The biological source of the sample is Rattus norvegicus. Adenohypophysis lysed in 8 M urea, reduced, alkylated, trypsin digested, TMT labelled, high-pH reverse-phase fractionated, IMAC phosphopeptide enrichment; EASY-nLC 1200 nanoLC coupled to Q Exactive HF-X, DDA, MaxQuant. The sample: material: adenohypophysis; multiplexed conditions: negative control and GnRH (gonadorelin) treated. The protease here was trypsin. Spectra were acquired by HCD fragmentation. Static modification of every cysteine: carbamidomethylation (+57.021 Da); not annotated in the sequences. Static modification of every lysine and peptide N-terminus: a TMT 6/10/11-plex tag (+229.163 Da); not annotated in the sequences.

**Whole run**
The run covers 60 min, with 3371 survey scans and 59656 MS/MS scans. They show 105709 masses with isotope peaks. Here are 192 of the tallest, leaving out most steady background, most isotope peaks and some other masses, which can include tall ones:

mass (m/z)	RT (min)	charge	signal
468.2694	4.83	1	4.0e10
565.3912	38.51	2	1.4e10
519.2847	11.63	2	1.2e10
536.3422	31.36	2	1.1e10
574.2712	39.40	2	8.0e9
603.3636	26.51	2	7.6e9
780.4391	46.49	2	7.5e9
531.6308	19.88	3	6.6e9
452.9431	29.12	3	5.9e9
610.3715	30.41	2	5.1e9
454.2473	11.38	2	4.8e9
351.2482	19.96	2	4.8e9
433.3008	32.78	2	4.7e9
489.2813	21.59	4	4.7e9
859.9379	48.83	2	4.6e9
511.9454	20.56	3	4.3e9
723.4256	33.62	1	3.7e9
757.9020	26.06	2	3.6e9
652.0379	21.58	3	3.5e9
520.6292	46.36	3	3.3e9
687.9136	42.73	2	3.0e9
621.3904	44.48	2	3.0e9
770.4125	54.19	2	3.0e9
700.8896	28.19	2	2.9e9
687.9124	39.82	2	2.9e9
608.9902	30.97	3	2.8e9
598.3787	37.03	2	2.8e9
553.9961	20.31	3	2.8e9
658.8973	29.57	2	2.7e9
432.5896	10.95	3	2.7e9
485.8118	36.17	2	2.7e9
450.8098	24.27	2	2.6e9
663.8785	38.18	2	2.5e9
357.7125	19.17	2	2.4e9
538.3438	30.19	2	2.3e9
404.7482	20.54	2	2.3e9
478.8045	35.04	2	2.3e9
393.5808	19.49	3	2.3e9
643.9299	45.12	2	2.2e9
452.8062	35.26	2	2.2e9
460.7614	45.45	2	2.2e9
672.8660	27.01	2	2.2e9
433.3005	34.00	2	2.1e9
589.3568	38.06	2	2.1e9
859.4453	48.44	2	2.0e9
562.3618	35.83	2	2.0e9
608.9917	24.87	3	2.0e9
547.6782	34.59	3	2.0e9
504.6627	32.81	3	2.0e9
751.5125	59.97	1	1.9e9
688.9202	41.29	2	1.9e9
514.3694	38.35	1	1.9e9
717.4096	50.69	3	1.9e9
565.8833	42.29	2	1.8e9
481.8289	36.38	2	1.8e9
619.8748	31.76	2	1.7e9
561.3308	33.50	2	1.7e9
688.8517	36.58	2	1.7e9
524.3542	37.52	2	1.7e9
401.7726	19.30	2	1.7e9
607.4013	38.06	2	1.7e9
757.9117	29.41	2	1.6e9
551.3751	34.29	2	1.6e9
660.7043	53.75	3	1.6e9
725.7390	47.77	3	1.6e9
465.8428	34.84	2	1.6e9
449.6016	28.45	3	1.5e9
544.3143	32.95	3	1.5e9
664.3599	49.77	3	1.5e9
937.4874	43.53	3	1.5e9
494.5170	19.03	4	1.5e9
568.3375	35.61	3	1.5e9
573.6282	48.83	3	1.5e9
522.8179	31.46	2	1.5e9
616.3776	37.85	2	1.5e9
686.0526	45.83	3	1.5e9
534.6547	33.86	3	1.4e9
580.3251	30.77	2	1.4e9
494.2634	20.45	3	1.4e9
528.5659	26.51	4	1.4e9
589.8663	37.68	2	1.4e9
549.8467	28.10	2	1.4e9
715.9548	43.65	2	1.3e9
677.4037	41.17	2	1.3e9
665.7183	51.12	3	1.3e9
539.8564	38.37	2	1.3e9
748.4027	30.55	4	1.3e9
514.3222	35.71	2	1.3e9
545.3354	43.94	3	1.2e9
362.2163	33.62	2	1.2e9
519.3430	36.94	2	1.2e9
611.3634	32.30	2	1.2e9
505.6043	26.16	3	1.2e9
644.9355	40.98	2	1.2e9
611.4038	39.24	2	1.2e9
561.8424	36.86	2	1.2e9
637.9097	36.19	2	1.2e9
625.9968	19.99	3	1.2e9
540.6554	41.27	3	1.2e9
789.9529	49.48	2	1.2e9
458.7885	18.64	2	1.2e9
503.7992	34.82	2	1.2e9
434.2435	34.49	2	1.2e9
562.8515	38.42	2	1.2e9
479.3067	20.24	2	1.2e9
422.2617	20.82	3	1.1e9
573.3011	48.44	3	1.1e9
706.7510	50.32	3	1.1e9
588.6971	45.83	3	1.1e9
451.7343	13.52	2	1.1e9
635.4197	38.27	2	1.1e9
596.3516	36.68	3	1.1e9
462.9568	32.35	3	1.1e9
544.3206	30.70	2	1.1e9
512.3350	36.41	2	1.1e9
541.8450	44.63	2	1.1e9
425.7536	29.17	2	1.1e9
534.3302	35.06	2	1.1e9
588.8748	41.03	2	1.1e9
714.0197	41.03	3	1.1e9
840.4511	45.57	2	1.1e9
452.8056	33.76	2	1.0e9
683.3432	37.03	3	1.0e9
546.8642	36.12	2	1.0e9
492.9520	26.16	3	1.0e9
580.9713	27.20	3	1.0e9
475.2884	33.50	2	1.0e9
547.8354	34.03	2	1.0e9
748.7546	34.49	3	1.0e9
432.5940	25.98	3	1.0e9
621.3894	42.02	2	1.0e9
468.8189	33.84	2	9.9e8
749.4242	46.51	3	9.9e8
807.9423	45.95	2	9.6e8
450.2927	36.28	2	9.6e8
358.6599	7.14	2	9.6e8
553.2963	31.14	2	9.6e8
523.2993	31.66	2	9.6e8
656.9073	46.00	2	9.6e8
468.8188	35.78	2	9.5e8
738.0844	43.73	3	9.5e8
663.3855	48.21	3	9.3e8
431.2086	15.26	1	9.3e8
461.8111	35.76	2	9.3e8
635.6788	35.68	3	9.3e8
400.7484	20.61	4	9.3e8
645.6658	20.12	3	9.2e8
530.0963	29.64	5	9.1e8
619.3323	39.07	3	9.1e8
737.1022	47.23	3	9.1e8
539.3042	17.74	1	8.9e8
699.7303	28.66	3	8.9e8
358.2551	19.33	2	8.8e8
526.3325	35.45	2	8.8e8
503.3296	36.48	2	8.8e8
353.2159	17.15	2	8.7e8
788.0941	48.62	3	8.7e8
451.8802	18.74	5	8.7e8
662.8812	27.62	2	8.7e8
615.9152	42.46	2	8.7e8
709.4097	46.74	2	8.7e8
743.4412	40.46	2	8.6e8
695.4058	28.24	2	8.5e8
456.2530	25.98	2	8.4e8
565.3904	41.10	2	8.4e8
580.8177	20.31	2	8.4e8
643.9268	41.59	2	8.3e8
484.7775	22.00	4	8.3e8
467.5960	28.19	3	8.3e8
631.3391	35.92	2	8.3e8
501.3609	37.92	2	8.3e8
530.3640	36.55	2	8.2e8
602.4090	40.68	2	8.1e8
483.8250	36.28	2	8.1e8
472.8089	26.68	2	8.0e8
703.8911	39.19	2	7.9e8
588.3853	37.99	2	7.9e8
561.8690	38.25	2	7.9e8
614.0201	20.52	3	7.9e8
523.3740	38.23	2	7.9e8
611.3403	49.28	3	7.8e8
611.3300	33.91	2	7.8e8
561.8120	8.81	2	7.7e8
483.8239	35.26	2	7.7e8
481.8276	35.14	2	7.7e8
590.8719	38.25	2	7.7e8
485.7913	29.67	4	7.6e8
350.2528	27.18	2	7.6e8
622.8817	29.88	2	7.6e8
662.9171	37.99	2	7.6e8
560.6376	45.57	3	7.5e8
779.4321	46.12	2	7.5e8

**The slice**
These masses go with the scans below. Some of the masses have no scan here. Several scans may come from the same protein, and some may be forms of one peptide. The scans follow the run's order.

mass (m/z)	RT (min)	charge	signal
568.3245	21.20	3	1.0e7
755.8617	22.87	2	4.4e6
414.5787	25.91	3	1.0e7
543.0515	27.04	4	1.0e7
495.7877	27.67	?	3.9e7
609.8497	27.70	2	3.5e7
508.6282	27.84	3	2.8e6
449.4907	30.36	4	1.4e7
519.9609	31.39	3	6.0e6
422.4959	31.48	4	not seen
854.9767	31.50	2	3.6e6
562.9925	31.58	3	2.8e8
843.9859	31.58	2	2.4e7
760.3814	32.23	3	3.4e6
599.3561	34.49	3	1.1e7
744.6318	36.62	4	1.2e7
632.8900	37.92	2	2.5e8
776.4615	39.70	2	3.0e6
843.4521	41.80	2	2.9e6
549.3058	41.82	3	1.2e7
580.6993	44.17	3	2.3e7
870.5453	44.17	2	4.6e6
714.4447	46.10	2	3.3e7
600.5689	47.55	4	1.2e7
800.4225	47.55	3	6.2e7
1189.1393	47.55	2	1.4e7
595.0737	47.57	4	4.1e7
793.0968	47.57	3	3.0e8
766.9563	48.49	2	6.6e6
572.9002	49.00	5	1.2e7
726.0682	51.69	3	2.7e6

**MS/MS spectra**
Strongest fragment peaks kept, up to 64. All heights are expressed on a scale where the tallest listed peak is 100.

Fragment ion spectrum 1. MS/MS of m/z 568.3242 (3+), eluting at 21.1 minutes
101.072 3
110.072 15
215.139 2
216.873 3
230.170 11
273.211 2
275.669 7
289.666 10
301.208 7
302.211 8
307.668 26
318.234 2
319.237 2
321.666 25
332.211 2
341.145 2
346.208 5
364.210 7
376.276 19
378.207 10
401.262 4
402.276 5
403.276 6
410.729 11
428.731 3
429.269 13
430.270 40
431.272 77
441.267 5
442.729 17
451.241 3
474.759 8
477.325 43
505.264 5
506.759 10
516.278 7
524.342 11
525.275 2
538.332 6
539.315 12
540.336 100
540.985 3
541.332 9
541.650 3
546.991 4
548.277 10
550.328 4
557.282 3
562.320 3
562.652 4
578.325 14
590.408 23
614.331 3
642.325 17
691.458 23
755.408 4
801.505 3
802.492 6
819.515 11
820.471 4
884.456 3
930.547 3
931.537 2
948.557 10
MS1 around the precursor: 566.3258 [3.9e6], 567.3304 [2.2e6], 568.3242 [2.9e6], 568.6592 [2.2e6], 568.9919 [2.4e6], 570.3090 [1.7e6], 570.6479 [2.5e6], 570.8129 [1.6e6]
Marked peaks: y2 at 477.325; b3²⁺ at 321.666; y4 at 691.458; y3 at 590.408; y1 at 376.276; b3 at 642.325; b5²⁺ at 442.729; imm H at 110.072; b3-CH4SO at 578.325; tag ion at 230.170; y5 at 819.515; b7-H2O²⁺ at 548.277; b4²⁺ at 378.207; y6 at 948.557; b6²⁺ at 506.759; y5-NH3 at 802.492; b2-CH4SO at 441.267; b2 at 505.264; prec-CH4SO³⁺ at 546.991; prec-NH3³⁺ at 562.652; b4 at 755.408; imm Q at 101.072; b7²⁺ at 557.282; y6-H2O at 930.547; b5 at 884.456; prec-H2O³⁺ at 562.320; y5-H2O at 801.505; a3 at 614.331; y6-NH3 at 931.537
Putative peptide: M[+15.9949]QHLEQTLTK
Assignment confidence: firm
From: Alpha-1-antiproteinase (Serpina1, P17475)

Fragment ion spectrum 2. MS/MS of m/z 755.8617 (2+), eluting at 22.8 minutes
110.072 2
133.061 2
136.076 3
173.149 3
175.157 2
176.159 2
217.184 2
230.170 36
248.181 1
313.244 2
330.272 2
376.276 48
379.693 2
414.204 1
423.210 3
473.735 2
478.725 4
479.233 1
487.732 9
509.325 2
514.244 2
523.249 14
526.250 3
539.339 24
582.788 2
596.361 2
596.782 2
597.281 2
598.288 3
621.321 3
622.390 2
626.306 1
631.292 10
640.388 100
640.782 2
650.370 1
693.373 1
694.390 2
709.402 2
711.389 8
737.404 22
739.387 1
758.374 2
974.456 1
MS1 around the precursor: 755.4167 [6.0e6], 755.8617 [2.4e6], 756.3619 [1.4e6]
Marked peaks: tag ion at 230.170; b7²⁺ at 523.249; b9-H2O²⁺ at 631.292; b6²⁺ at 487.732; b6-H2O²⁺ at 478.725; imm Y at 136.076; b3 at 621.321; b5²⁺ at 423.210; b8²⁺ isotope at 597.281; b8²⁺ at 596.782; b4 at 758.374; imm H at 110.072; y1 at 133.061; b7-H2O²⁺ at 514.244; b5-H2O²⁺ at 414.204; b6 at 974.456
Putative peptide: NNYHSEAFSVN
Assignment confidence: firm
From: Alpha-1-antiproteinase (Serpina1, P17475)

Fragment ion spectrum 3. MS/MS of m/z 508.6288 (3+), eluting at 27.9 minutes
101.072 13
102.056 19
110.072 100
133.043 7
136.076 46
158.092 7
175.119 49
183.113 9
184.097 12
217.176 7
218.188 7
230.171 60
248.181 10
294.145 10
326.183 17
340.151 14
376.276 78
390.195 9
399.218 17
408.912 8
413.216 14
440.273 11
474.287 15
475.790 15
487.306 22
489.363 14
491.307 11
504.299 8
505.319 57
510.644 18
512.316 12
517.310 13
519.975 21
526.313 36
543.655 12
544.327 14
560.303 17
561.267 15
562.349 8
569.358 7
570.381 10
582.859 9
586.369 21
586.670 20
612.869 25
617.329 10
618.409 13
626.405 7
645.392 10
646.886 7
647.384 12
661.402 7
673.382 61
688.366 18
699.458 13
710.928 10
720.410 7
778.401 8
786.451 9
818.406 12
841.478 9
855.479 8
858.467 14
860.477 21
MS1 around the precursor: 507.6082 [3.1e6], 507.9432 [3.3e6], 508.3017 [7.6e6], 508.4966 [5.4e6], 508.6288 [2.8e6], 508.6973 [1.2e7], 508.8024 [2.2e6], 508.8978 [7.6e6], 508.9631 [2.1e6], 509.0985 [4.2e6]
Marked peaks: imm H at 110.072; tag ion at 230.171; y1 at 175.119; y5 at 586.369; b4 at 688.366; b5²⁺ at 413.216; y6 at 699.458; imm Q at 101.072; b2-NH3 at 440.273; b3 at 617.329; imm C(cam) at 133.043; y1-NH3 at 158.092
Putative peptide: QVCAHIVQAIR
Assignment confidence: firm
From: RCR-type E3 ubiquitin transferase (Mycbp2, A0A8I6A2N3)

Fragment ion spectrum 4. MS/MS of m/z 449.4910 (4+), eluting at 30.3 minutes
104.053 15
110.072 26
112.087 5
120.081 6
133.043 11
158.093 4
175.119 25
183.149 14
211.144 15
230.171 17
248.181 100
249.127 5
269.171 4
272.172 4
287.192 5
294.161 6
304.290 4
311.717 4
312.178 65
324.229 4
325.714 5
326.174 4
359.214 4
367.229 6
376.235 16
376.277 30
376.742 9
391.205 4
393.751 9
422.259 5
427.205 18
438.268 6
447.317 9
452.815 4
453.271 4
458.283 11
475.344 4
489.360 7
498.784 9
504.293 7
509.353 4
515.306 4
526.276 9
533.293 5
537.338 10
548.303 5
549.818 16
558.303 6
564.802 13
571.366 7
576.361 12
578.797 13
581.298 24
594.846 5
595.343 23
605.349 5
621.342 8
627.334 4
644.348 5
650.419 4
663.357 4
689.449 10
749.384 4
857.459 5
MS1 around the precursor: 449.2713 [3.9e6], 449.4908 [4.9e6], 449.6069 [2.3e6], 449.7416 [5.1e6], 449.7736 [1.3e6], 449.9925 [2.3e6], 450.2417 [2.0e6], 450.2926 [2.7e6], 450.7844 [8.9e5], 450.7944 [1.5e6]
Marked peaks: none
Putative peptide: no confident match

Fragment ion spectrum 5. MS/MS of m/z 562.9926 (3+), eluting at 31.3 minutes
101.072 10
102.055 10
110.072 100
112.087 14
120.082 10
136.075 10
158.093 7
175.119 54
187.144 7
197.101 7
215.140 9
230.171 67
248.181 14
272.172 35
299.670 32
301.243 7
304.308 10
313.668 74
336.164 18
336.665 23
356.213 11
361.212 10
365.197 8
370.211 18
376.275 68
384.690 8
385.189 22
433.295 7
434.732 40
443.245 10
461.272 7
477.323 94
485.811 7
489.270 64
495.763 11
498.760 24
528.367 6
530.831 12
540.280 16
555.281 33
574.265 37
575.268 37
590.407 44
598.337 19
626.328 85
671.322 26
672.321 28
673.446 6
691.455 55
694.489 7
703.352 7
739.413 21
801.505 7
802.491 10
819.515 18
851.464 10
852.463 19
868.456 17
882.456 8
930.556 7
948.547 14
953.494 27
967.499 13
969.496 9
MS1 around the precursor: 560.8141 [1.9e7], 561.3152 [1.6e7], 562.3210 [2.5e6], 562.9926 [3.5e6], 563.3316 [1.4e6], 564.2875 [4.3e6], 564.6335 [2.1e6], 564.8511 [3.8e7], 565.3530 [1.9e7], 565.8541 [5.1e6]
Against scan 1, the neutral mass is about 15.99 Da lighter. The peaks in common include that scan's y1, y2, y3, y4 and y5. Moved by the same mass, divided by the ion's charge: scan 1's b2 to 489.270, b3 to 626.328, b3²⁺ to 313.668, b4 to 739.413, b4²⁺ to 370.211.
Marked peaks: imm H at 110.072; y2 at 477.323; b3 at 626.328; b3²⁺ at 313.668; y1 at 376.275; tag ion at 230.171; b2 at 489.270; y4 at 691.455; y3 at 590.407; b5²⁺ at 434.732; b6²⁺ at 498.760; b4 at 739.413; a3 at 598.337; b4²⁺ at 370.211; y5 at 819.515; b5 at 868.456; b7-H2O²⁺ at 540.280; b1 at 361.212; y5-NH3 at 802.491; imm Q at 101.072; imm E at 102.055; internal TL at 215.140; internal TL-CO at 187.144; y5-H2O at 801.505; a2 at 461.272; y4-H2O at 673.446
Putative peptide: MQHLEQTLTK
Assignment confidence: firm
From: Alpha-1-antiproteinase (Serpina1, P17475)

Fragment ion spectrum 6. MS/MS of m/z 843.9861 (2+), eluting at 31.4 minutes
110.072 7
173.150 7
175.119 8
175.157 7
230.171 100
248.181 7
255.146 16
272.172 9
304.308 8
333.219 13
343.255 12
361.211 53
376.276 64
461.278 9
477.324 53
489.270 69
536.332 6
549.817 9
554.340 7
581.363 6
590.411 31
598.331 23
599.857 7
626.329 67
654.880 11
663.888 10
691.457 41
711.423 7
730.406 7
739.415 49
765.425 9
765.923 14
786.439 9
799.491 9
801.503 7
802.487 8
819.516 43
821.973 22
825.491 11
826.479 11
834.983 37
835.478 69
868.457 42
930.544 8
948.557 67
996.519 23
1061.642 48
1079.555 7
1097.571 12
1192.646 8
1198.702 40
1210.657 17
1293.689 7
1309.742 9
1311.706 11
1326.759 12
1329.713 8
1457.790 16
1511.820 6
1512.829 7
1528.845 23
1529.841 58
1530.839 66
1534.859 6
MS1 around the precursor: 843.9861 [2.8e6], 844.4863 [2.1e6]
The same neutral mass as scan 5, in a different charge state and at about the same time. Recurring here: scan 5's b3, b4, b5, y1, y2, y3, y4 and y5.
Marked peaks: tag ion at 230.171; b2 at 489.270; prec-NH3²⁺ at 835.478; b3 at 626.329; y6 at 948.557; y1 at 376.276; y2 at 477.324; b1 at 361.211; b4 at 739.415; y7 at 1061.642; y5 at 819.516; b5 at 868.457; y4 at 691.457; y8 at 1198.702; prec-H2O²⁺ at 834.983; y3 at 590.411; b6 at 996.519; a3 at 598.331; b8 at 1210.657; a1 at 333.219; y9 at 1326.759; b7 at 1097.571; b9 at 1311.706; y9-H2O²⁺ at 654.880; y9²⁺ at 663.888; a2 at 461.278; y9-NH3 at 1309.742; y5-NH3 at 802.487; b8-H2O at 1192.646; y6-H2O at 930.544; a4 at 711.423; imm H at 110.072; y5-H2O at 801.503; b7-H2O at 1079.555; b9-H2O at 1293.689; y8²⁺ at 599.857
Putative peptide: MQHLEQTLTK
Assignment confidence: firm
From: Alpha-1-antiproteinase (Serpina1, P17475)

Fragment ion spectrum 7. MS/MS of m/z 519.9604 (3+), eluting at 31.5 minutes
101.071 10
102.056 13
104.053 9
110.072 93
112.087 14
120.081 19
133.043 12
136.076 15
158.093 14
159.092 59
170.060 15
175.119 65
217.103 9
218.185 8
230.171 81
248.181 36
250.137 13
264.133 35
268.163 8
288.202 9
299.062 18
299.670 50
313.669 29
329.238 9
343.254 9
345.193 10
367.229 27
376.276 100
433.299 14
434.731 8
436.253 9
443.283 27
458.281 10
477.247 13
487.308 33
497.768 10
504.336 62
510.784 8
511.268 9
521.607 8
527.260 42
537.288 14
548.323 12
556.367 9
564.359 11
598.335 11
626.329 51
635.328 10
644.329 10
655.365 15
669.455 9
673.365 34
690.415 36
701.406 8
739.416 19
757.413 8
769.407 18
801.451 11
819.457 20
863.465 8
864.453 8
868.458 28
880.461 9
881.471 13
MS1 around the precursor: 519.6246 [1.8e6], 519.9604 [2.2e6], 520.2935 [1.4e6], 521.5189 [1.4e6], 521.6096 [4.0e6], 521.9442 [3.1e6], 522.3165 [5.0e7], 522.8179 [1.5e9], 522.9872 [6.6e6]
Marked peaks: y1 at 376.276; imm H at 110.072; tag ion at 230.171; y2 at 504.336; imm W at 159.092; b3 at 626.329; b2 at 527.260; y3 at 690.415; b2²⁺ at 264.133; y2-NH3 at 487.308; b3²⁺ at 313.669; b5 at 868.458; b1 at 367.229; y4 at 819.457; b4 at 739.416; imm E at 102.056; imm C(cam) at 133.043; y4-H2O at 801.451; a3 at 598.335; imm Q at 101.071; b5²⁺ at 434.731
Putative peptide: HCVLEWQK
Assignment confidence: firm
From: RCR-type E3 ubiquitin transferase (Mycbp2, A0A8I6A2N3)

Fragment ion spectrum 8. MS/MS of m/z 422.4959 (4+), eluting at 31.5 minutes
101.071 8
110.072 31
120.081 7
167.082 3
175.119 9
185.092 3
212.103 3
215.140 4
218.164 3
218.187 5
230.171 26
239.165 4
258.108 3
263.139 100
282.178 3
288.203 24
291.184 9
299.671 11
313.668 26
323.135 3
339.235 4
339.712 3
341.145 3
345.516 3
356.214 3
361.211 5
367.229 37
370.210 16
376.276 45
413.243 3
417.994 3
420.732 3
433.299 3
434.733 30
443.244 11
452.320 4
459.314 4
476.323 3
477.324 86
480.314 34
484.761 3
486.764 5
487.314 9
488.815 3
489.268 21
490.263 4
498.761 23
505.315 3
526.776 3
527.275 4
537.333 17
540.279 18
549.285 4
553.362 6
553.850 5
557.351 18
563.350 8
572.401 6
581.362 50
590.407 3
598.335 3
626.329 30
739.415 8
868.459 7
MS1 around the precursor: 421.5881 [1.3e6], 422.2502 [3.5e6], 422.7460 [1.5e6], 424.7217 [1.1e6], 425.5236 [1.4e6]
The same neutral mass as scan 5, in a different charge state and at about the same time. The peaks in common include scan 5's b4, b4²⁺, b5, b5²⁺, b6²⁺, y1, y2 and y3.
Marked peaks: y2 at 477.324; y1 at 376.276; imm H at 110.072; b3 at 626.329; b5²⁺ at 434.733; tag ion at 230.171; b3²⁺ at 313.668; b6²⁺ at 498.761; b2 at 489.268; b7-H2O²⁺ at 540.279; b4²⁺ at 370.210; imm Q at 101.071; b4 at 739.415; b5 at 868.459; y3-H2O at 572.401; b1 at 361.211; b7²⁺ at 549.285; y2²⁺ at 239.165; internal TL at 215.140; y2-H2O at 459.314; a3 at 598.335; internal EQ at 258.108; y3 at 590.407; prec-H2O⁴⁺ at 417.994
Putative peptide: MQHLEQTLTK
Assignment confidence: firm
From: Alpha-1-antiproteinase (Serpina1, P17475)

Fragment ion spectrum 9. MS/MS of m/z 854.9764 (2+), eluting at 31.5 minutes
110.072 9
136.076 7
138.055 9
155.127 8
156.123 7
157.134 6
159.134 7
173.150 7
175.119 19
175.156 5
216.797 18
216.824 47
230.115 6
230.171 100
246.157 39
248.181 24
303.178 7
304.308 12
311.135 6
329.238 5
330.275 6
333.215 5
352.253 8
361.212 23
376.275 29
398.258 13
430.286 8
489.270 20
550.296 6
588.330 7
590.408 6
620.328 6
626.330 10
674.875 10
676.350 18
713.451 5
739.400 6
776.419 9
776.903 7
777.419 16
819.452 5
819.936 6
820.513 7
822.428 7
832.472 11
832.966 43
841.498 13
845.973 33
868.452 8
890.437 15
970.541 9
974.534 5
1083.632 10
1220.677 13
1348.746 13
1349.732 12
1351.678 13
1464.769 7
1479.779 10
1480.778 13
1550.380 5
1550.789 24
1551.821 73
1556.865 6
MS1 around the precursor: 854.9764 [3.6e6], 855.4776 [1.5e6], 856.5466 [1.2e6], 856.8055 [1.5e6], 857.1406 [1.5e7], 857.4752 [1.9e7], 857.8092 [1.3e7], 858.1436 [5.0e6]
Marked peaks: none
Putative peptide: unknown

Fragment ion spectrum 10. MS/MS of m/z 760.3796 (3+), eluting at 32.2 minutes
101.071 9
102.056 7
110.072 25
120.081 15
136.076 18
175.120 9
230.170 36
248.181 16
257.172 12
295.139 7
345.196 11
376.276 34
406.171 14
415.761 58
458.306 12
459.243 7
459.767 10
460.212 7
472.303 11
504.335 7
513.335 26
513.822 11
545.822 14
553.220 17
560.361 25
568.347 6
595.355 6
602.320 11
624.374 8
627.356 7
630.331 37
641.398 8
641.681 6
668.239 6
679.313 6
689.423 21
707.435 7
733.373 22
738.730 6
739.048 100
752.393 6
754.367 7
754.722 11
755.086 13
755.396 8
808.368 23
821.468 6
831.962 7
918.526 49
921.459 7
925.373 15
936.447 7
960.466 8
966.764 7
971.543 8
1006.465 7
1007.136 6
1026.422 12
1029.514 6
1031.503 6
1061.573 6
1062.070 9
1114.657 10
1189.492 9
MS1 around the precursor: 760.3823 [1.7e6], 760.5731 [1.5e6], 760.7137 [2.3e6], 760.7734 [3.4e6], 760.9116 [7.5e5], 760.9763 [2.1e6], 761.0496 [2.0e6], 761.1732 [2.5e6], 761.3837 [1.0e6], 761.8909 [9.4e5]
Marked peaks: prec-CH4SO³⁺ at 739.048; b4²⁺ at 415.761; tag ion at 230.170; imm Y at 136.076; y3 at 553.220; y7 at 925.373; b6²⁺ at 545.822; y8 at 1026.422; b5²⁺ at 472.303; y1 at 175.120; y9 at 1189.492; b7²⁺ at 627.356; prec-H2O³⁺ at 754.367; y4 at 668.239
Putative peptide: KGADIM[+15.9949]YTGTVDCW[+31.9898]R
Assignment confidence: good
From: ADP/ATP translocase 1 (Slc25a4, Q05962)

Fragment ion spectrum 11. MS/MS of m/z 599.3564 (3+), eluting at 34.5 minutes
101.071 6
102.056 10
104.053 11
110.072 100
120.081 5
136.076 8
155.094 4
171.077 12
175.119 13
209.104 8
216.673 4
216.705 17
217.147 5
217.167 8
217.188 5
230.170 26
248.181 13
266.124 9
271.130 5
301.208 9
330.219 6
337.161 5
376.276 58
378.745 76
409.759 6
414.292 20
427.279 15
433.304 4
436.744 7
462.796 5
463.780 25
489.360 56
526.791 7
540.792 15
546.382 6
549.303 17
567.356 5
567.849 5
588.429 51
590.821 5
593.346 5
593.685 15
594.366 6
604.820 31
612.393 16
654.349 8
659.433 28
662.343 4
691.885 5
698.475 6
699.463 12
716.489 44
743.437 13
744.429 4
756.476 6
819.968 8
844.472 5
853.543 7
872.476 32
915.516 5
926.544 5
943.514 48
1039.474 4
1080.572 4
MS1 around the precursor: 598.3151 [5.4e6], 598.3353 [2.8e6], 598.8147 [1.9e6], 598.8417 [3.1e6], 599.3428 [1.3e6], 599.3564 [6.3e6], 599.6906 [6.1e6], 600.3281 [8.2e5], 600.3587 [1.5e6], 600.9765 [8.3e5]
Marked peaks: imm H at 110.072; y1 at 376.276; y2 at 489.360; y3 at 588.429; b7 at 943.514; y4 at 716.489; b6 at 872.476; b9²⁺ at 604.820; tag ion at 230.170; b2 at 414.292; b4 at 612.393; y5²⁺ at 427.279; prec-NH3³⁺ at 593.685; b8²⁺ at 540.792; b5 at 743.437; y4-NH3 at 699.463; imm M at 104.053; imm E at 102.056; b1 at 301.208; internal HQ at 266.124; internal AH at 209.104; b10²⁺ at 654.349; y5 at 853.543; y4-H2O at 698.475; imm Q at 101.071; y10²⁺ at 691.885; y6²⁺ at 462.796; internal AHQ at 337.161; a7 at 915.516; b8 at 1080.572
Putative peptide: ALPTMEAHQVIK
Assignment confidence: firm
From: RCR-type E3 ubiquitin transferase (Mycbp2, A0A8I6A2N3)

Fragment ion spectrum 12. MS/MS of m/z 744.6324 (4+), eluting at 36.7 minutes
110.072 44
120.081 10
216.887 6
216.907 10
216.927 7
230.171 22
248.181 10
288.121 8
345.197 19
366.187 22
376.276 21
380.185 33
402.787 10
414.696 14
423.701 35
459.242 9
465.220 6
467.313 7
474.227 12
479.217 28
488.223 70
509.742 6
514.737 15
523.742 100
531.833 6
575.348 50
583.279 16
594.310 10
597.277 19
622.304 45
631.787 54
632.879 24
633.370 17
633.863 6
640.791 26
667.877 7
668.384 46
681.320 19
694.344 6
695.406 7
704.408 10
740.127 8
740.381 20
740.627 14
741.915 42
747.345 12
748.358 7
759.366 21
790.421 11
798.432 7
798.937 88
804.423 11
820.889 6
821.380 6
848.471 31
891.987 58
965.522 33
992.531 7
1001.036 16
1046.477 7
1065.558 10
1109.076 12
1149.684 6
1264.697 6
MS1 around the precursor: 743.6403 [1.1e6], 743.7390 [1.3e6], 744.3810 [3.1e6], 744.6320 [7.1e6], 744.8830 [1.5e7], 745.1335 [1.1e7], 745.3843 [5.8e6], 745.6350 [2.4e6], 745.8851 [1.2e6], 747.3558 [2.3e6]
Marked peaks: b7²⁺ at 523.742; y10²⁺ at 798.937; b6²⁺ at 488.223; y12²⁺ at 891.987; b9-H2O²⁺ at 631.787; y6²⁺ at 575.348; y8²⁺ at 668.384; b3 at 622.304; imm H at 110.072; y9²⁺ at 741.915; b5²⁺ at 423.701; b4²⁺ at 380.185; y13²⁺ at 965.522; y11²⁺ at 848.471; b6-H2O²⁺ at 479.217; b9²⁺ at 640.791; tag ion at 230.171; b4 at 759.366; y1 at 376.276; prec-NH3⁴⁺ at 740.381; b8²⁺ at 597.277; b10-H2O²⁺ at 681.320; b1 at 345.197; y14²⁺ at 1001.036; b7-H2O²⁺ at 514.737; b5-H2O²⁺ at 414.696; prec-NH3⁴⁺ isotope at 740.627; b11²⁺ at 747.345; y16²⁺ at 1109.076; y10-NH3²⁺ at 790.421; imm F at 120.081; a3 at 594.310; y3²⁺ at 402.787; y15²⁺ at 1065.558; b2 at 459.242; prec-H2O⁴⁺ at 740.127; internal SEA at 288.121; y14-NH3²⁺ at 992.531; b7 at 1046.477; y4²⁺ at 467.313; y6 at 1149.684; b12²⁺ at 820.889; y5²⁺ at 531.833
Putative peptide: N[+0.9840]NYHSEAFSVNFADSEEAKK
Assignment confidence: good
From: Alpha-1-antiproteinase (Serpina1, P17475)

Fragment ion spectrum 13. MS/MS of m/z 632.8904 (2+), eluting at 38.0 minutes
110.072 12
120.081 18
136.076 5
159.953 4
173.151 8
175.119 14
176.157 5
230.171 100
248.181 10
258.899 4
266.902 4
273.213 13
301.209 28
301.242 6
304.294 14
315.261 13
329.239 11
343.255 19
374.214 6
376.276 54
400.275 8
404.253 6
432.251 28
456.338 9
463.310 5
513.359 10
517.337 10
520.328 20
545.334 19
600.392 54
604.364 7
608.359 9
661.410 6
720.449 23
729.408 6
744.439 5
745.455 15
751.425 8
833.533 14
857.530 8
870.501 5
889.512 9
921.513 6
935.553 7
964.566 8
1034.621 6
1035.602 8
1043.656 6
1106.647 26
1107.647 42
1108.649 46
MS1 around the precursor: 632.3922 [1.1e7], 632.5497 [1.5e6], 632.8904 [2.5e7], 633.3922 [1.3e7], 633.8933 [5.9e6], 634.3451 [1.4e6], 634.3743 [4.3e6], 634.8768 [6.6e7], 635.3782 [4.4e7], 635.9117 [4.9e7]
Marked peaks: tag ion at 230.171; y1 at 376.276; b1 at 301.209; b2 at 432.251; y5 at 720.449; y3 at 520.328; b3 at 545.334; b5 at 745.455; y6 at 833.533; a1 at 273.213; a3 at 517.337; b7 at 889.512; y7 at 964.566; a2 at 404.253; y2 at 463.310
Putative peptide: AMLSLGSK
Assignment confidence: firm
From: Alpha-1-antiproteinase (Serpina1, P17475)

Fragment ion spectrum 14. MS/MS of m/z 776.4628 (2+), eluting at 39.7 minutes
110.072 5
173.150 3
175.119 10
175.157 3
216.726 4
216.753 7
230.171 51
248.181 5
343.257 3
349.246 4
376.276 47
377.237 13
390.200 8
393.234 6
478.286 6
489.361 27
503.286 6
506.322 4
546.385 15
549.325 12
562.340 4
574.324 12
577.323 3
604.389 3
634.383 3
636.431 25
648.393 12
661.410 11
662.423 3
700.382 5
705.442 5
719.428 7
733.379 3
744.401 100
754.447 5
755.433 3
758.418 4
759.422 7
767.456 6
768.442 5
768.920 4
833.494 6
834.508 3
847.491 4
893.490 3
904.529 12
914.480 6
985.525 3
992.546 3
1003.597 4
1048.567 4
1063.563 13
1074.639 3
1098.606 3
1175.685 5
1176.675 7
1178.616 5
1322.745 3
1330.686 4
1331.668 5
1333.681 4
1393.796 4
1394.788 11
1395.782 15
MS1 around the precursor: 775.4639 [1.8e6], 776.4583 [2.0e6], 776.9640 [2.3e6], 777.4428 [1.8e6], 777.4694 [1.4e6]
Marked peaks: tag ion at 230.171; y1 at 376.276; y2 at 489.361; b1 at 377.237; b8 at 1063.563; b4 at 648.393; y6 at 904.529; b3 at 549.325; b5 at 719.428; prec-H2O²⁺ at 767.456; b2 at 478.286; y5 at 833.494; y4 at 705.442; y9 at 1175.685; a1 at 349.246; y7 at 1003.597; b6 at 847.491; y3 at 604.389; y8 at 1074.639
Putative peptide: FTAVAQTDLK
Assignment confidence: firm
From: Serpin family E member 2 (Serpine2, G3V7Z4)
Probable co-eluting peptide: YLGAMQVADK, 2+, precursor 777.44. Ions: b2 at 506.322; y3 at 562.340; y4 at 661.410; b7 at 992.546; y8 at 1048.567; b9 at 1178.616

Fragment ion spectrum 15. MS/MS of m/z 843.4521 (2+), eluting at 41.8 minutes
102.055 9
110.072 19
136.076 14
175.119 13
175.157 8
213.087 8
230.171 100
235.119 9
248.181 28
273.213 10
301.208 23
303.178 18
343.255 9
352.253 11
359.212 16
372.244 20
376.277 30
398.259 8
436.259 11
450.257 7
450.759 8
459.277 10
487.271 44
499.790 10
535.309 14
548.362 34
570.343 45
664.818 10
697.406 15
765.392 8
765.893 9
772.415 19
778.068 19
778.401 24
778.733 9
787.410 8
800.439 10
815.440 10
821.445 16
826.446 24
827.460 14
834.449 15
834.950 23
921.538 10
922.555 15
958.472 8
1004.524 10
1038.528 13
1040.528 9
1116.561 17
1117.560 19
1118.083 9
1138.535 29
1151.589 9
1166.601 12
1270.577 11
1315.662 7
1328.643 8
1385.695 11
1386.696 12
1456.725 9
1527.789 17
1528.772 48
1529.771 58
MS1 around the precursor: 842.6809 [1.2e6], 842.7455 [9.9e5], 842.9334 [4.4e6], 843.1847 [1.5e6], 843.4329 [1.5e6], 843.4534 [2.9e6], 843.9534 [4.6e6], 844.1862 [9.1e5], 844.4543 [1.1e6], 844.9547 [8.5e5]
Marked peaks: tag ion at 230.171; y3 at 548.362; y1 at 376.277; b8 at 1138.535; prec-H2O²⁺ isotope at 834.950; b1 at 301.208; b2 at 372.244; prec-H2O²⁺ at 834.449; b3 at 535.309; imm Y at 136.076; y10 isotope at 1386.696; y10 at 1385.695; y7 at 1004.524; a1 at 273.213; y8 at 1151.589
Putative peptide: AAYFGVYDTAK plus a sodium ion in place of a proton (+21.982 Da), site not determined
Assignment confidence: good
From: ADP/ATP translocase 1 (Slc25a4, Q05962)

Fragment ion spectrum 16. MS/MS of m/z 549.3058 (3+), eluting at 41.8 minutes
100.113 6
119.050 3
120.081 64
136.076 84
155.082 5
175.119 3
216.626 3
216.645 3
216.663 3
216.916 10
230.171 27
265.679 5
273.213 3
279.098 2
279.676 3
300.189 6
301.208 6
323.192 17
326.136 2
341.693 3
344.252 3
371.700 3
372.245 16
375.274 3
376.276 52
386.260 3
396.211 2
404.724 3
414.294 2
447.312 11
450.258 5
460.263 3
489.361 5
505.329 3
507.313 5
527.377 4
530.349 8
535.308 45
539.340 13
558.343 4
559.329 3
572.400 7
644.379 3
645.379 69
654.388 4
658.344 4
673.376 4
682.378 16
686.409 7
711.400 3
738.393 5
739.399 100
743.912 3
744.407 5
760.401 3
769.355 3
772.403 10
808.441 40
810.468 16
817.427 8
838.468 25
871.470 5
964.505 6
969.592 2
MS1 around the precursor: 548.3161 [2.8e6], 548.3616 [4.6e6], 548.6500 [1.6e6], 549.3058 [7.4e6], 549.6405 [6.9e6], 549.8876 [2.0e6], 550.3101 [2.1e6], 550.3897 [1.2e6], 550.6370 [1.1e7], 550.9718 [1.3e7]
Against scan 15, this peptide measures about 39.99 Da lighter. Shared peaks include that scan's b1, b2, b3 and y1.
Marked peaks: b5 at 739.399; imm Y at 136.076; y4 at 645.379; imm F at 120.081; y1 at 376.276; b3 at 535.308; y5 at 808.441; tag ion at 230.171; b6 at 838.468; y4²⁺ at 323.192; b2 at 372.245; a6 at 810.468; b4 at 682.378; y2 at 447.312; y3 at 530.349; b1 at 301.208; a3 at 507.313; internal T[-18.0106]A at 155.082; y3²⁺ at 265.679; a1 at 273.213; y5²⁺ at 404.724; a2 at 344.252; a5 at 711.400; y5-NH3²⁺ at 396.211; internal YD at 279.098
Putative peptide: AAYFGVYDT[-18.0106]AK
Assignment confidence: good
From: ADP/ATP translocase 1 (Slc25a4, Q05962)

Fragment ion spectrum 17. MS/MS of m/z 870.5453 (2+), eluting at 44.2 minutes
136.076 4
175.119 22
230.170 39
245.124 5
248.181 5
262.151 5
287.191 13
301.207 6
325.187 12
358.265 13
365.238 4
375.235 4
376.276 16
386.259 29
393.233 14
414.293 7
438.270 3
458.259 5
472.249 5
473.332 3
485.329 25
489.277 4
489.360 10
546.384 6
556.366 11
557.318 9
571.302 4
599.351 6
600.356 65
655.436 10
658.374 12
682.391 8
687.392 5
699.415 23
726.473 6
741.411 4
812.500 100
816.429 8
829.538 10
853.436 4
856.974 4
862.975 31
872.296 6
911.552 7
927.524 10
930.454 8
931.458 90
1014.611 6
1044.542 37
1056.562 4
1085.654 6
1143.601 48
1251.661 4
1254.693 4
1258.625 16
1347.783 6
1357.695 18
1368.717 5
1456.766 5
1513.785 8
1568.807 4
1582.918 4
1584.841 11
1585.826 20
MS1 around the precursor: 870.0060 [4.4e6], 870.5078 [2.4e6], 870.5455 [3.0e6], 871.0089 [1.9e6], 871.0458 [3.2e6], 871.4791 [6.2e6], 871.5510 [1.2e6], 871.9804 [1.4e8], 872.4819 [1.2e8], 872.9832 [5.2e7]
Marked peaks: y6-NH3 at 812.500; tag ion at 230.170; b3 at 485.329; y1 at 376.276; y1-H2O at 358.265; b4 at 556.366; y6 at 829.538; y2 at 489.360; b5 at 655.436; b2 at 414.293; b9 at 911.552; b6 at 726.473; y10 at 1085.654; b1 at 301.207; y9 at 1014.611; y3 at 546.384
Putative peptide: ALAAVAGGAPSVGIK
Assignment confidence: firm
From: Proteasome subunit alpha type-2 (Psma2, P17220)

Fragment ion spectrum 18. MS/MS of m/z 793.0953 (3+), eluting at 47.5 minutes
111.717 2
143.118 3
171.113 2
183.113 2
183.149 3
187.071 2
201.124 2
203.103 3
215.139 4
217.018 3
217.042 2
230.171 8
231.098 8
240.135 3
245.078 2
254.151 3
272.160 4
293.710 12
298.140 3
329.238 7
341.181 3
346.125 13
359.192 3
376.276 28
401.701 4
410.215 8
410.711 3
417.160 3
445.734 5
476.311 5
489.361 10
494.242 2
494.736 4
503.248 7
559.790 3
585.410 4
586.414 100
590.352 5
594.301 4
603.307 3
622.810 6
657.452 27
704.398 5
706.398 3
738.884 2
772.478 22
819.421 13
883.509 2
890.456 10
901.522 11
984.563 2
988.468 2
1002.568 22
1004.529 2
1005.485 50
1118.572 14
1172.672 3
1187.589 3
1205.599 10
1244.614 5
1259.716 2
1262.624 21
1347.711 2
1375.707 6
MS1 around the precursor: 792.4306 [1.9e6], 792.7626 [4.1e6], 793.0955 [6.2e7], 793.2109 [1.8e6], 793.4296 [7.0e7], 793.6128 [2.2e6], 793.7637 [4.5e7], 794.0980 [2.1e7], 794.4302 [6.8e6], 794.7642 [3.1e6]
Marked peaks: y3 at 586.414; b7 at 1005.485; y1 at 376.276; y4 at 657.452; y5 at 772.478; y7 at 1002.568; b10 at 1262.624; b8 at 1118.572; internal TED at 346.125; b5 at 819.421; y3²⁺ at 293.710; y6 at 901.522; y2 at 489.361; b6 at 890.456; b9 at 1205.599; tag ion at 230.171; internal TE at 231.098; b1 at 329.238; b11 at 1375.707; b3 at 590.352; b2 at 476.311; b10-H2O at 1244.614; b4 at 704.398; internal GIT at 272.160; internal IT at 215.139; b9-H2O at 1187.589; internal TE-CO at 203.103; internal GI-CO at 143.118; internal TEDA at 417.160; internal SGIT at 359.192; internal GIT-H2O at 254.151; y9 at 1172.672; y10 at 1259.716; y7-H2O at 984.563; b7-NH3 at 988.468; internal LS at 201.124; y6-H2O at 883.509; internal DA at 187.071; internal GI at 171.113; a11 at 1347.711; internal ED at 245.078; internal LS-H2O at 183.113
Putative peptide: VFNNDADLSGITEDAPLK
Assignment confidence: firm
From: Alpha-1-antiproteinase (Serpina1, P17475)

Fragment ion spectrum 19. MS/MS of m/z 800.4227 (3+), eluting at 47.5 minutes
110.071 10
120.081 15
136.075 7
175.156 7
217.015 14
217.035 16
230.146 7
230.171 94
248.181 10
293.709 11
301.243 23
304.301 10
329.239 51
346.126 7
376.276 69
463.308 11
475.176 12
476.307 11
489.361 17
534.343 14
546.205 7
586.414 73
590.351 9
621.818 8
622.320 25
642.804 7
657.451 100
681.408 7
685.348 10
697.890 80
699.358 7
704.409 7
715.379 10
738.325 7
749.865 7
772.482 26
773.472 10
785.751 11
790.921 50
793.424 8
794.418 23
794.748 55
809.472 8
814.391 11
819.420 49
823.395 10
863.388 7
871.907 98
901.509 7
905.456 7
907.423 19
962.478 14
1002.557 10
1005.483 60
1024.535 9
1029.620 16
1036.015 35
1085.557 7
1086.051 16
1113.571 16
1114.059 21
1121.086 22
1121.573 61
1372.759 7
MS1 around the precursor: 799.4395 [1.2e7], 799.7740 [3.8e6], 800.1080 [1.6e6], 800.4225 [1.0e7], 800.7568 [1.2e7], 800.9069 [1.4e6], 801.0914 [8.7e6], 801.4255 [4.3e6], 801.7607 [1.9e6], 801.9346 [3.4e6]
Marked peaks: none
Putative peptide: no confident match

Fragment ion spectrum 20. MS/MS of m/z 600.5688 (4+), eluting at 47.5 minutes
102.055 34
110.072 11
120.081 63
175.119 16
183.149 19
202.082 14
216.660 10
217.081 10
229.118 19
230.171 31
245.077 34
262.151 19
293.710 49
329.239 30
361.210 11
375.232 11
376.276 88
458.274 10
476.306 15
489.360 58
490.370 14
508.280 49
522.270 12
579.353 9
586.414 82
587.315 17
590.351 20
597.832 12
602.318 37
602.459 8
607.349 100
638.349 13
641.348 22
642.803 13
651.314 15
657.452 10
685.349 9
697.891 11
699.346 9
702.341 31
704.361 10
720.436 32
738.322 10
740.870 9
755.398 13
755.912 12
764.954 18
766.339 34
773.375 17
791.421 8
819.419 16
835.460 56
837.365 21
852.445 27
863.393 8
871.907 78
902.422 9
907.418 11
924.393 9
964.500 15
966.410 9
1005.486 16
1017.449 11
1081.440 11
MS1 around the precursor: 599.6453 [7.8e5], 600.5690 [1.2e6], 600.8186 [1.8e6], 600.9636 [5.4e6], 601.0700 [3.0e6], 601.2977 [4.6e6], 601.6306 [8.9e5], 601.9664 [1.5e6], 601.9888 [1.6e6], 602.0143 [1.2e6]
Relative to scan 18, the neutral mass is about 21.98 Da heavier. Recurring here: that scan's b3, b5, b7, y1, y2, y3, y3²⁺ and y4.
Marked peaks: y1 at 376.276; y3 at 586.414; imm F at 120.081; y2 at 489.360; y3²⁺ at 293.710; tag ion at 230.171; b1 at 329.239; y10²⁺ at 641.348; b3 at 590.351; b5 at 819.419; b7 at 1005.486; b2 at 476.306; y12²⁺ at 755.398; y9²⁺ at 597.832; y11²⁺ at 697.891; y4 at 657.452; a5 at 791.421
Putative peptide: VFNNDADLSGITEDAPLK with a sodium ion in place of a proton (+21.982 Da) (unlocalised)
Assignment confidence: good
From: Alpha-1-antiproteinase (Serpina1, P17475)

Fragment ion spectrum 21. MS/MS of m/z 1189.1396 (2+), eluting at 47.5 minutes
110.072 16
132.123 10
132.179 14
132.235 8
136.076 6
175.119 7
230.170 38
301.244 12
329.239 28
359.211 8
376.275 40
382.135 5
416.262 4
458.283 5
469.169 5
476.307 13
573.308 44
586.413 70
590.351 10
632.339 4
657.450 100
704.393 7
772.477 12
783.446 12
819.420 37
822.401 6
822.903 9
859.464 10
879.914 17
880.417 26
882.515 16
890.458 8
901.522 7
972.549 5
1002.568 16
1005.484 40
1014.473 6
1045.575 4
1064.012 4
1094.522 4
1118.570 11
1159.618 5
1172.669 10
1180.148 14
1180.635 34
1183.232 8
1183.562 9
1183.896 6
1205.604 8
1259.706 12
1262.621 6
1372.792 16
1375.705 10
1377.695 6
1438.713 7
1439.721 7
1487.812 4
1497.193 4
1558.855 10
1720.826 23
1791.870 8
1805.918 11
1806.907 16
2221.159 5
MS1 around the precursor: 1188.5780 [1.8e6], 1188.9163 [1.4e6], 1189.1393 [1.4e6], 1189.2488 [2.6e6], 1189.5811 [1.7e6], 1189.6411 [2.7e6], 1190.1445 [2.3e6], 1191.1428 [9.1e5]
Same neutral mass as scan 18, at another charge and at about the same time. The peaks in common include scan 18's y1, y3, y4, y5, y6, y7, y9 and y10.
Marked peaks: y4 at 657.450; y3 at 586.413; y1 at 376.275; b7 at 1005.484; tag ion at 230.170; b5 at 819.420; b1 at 329.239; b14 at 1720.826; y11 at 1372.792; y7 at 1002.568; b2 at 476.307; a1 at 301.244; y5 at 772.477; y10 at 1259.706; b8 at 1118.570; b3 at 590.351; b11 at 1375.705; y9 at 1172.669; y13 at 1558.855; b15 at 1791.870; b6 at 890.458; b9 at 1205.604; b4 at 704.393; y6 at 901.522; b10 at 1262.621; y12 at 1487.812
Putative peptide: VFNNDADLSGITEDAPLK
Assignment confidence: firm
From: Alpha-1-antiproteinase (Serpina1, P17475)
Probable co-eluting peptide: EVDPLVYNMSHEDPGNVSYSEIGGLSEQIR, 3+, precursor 1188.58. Ions: y1 at 175.119; y3 at 416.262; b2 at 458.283; b3 at 573.308; y5 at 632.339; b5 at 783.446; y8 at 859.464; b6 at 882.515; y9 at 972.549; b7 at 1045.575; b8 at 1159.618; b10 at 1377.695; y13 at 1438.713

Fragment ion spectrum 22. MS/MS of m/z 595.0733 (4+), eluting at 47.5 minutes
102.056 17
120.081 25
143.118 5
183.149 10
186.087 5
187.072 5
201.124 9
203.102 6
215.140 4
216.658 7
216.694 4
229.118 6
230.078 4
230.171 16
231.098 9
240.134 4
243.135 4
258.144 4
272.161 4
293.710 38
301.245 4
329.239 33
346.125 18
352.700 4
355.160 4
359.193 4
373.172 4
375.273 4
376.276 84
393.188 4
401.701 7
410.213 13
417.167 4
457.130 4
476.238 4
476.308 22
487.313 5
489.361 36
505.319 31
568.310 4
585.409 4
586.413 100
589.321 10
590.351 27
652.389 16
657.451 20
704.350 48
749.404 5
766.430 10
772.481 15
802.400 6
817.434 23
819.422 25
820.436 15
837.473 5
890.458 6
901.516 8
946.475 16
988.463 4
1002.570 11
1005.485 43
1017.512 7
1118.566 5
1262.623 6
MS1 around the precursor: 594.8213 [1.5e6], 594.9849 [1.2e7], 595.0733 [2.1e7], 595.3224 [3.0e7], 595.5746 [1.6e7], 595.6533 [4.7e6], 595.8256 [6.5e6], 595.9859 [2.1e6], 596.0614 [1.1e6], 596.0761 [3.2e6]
The same neutral mass as scan 18, in a different charge state and at about the same time. Recurring here: that scan's y1, y2, y3, y3²⁺, y4, y5, y6 and y7.
Marked peaks: y3 at 586.413; y1 at 376.276; b7 at 1005.485; y3²⁺ at 293.710; y2 at 489.361; b1 at 329.239; b3 at 590.351; imm F at 120.081; b5 at 819.422; b2 at 476.308; y4 at 657.451; internal TED at 346.125; imm E at 102.056; tag ion at 230.171; y5 at 772.481; y7 at 1002.570; internal LS at 201.124; internal TE at 231.098; y6 at 901.516; b10 at 1262.623; b6 at 890.458; b5-NH3 at 802.400; internal TE-CO at 203.102; internal DL at 229.118; b8 at 1118.566; internal DA at 187.072; internal IT at 215.140; b7-NH3 at 988.463; internal LSG-H2O at 240.134; internal SGIT at 359.193; internal LSG at 258.144; a1 at 301.245; internal ND at 230.078; internal DLSG at 373.172; internal GIT at 272.161
Putative peptide: VFNNDADLSGITEDAPLK
Assignment confidence: firm
From: Alpha-1-antiproteinase (Serpina1, P17475)

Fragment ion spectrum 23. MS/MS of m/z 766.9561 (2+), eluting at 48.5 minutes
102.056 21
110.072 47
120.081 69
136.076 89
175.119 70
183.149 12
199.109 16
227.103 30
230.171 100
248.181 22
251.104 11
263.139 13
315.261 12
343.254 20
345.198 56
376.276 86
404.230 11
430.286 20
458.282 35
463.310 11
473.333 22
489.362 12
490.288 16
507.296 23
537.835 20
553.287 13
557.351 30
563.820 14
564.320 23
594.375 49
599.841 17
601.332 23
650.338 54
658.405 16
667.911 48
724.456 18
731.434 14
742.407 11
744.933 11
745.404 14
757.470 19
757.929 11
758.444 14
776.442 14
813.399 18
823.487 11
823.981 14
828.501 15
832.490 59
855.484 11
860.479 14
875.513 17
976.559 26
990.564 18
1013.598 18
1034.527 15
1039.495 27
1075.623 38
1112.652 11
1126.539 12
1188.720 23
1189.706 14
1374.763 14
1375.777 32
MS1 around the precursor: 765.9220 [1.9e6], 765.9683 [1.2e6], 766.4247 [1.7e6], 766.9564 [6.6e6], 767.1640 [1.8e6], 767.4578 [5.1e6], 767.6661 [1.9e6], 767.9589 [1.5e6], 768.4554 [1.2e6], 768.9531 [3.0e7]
Marked peaks: tag ion at 230.171; y1 at 175.119; imm F at 120.081; b1 at 345.198; y10 at 1075.623; b2 at 458.282; b3 at 557.351; y9 at 976.559; y11 at 1188.720; a2 at 430.286; b5 at 757.470; y8 at 875.513; b4 at 658.405; b6 at 828.501; y7 at 776.442; prec-NH3²⁺ at 758.444; b9 at 1112.652; y3-NH3 at 404.230
Putative peptide: DIVTVANAVFVR
Assignment confidence: firm
From: Serpin family E member 2 (Serpine2, G3V7Z4)

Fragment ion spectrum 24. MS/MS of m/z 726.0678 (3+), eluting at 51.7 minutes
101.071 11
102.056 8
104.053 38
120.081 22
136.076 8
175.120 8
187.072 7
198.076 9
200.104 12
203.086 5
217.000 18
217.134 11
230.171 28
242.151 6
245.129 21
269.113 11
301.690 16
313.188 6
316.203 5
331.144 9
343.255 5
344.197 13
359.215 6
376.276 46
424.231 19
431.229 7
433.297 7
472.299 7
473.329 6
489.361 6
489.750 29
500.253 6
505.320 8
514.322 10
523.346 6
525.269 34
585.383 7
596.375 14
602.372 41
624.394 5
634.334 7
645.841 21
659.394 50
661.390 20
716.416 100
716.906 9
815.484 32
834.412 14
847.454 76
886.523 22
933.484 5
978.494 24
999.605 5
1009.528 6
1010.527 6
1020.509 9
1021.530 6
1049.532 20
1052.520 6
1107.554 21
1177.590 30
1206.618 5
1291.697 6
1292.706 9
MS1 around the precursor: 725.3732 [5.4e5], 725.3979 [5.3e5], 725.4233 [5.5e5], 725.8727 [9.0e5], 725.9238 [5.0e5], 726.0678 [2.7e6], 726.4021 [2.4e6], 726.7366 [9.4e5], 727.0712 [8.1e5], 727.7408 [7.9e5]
Marked peaks: y5 at 716.416; b6 at 847.454; y4 at 659.394; y1 at 376.276; y3 at 602.372; imm M at 104.053; y6 at 815.484; b9 at 1177.590; tag ion at 230.171; b7 at 978.494; imm F at 120.081; y7 at 886.523; b8 at 1049.532; b4 at 661.390; y3²⁺ at 301.690; internal AQ at 200.104; imm Q at 101.071; b3 at 514.322; internal MAQ at 331.144; imm E at 102.056; y2 at 505.320; internal GE at 187.072; internal AQL at 313.188; a8 at 1021.530; internal QL at 242.151; internal MA at 203.086; y8 at 999.605
Putative peptide: GNLFGEMAQLAVGGPEK
Assignment confidence: firm
From: RCR-type E3 ubiquitin transferase (Mycbp2, A0A8I6A2N3)

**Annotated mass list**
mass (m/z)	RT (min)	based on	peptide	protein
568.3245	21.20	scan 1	M[+15.9949]QHLEQTLTK	Serpina1
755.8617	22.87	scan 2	NNYHSEAFSVN	Serpina1
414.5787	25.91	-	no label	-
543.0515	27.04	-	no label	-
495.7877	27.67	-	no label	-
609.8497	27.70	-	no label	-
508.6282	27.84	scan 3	QVCAHIVQAIR	Mycbp2
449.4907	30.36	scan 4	no label	-
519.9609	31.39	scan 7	HCVLEWQK	Mycbp2
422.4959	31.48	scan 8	MQHLEQTLTK	Serpina1
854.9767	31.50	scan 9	no label	-
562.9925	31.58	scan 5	MQHLEQTLTK	Serpina1
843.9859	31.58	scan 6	MQHLEQTLTK	Serpina1
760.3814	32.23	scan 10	KGADIM[+15.9949]YTGTVDCW[+31.9898]R	Slc25a4
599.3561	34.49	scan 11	ALPTMEAHQVIK	Mycbp2
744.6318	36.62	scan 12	N[+0.9840]NYHSEAFSVNFADSEEAKK	Serpina1
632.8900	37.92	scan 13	AMLSLGSK	Serpina1
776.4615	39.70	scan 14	FTAVAQTDLK	Serpine2
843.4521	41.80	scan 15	AAYFGVYDTAK and a sodium ion in place of a proton (+21.982 Da), position not fixed by the fragments	Slc25a4
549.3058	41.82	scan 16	AAYFGVYDT[-18.0106]AK	Slc25a4
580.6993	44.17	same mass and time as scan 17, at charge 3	ALAAVAGGAPSVGIK	Psma2
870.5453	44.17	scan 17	ALAAVAGGAPSVGIK	Psma2
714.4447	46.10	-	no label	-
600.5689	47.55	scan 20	VFNNDADLSGITEDAPLK + a sodium ion in place of a proton (+21.982 Da) (site open)	Serpina1
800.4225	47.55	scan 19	no label	-
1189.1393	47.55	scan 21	VFNNDADLSGITEDAPLK	Serpina1
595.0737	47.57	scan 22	VFNNDADLSGITEDAPLK	Serpina1
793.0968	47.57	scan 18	VFNNDADLSGITEDAPLK	Serpina1
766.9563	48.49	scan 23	DIVTVANAVFVR	Serpine2
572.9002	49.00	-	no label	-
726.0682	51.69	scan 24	GNLFGEMAQLAVGGPEK	Mycbp2

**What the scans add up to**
- Scans 1, 2, 5, 6, 8, 12, 13, 18, 20, 21 and 22: 5 peptides of Alpha-1-antiproteinase (Serpina1, P17475). These scans cover residues 80-87, 154-173, 278-287 and 329-346 of its 411 residues.
- Scans 3, 7, 11 and 24: 4 peptides of RCR-type E3 ubiquitin transferase (Mycbp2, A0A8I6A2N3). These scans cover residues 272-279, 3412-3428, 3525-3536 and 4155-4165 of its 4865 residues.
- Scans 10, 15 and 16: 2 peptides of ADP/ATP translocase 1 (Slc25a4, Q05962). These scans cover residues 189-199 and 245-259 of its 298 residues.
- Scans 14 and 23: 2 peptides of Serpin family E member 2 (Serpine2, G3V7Z4). These scans cover residues 106-117 and 296-305 of its 421 residues.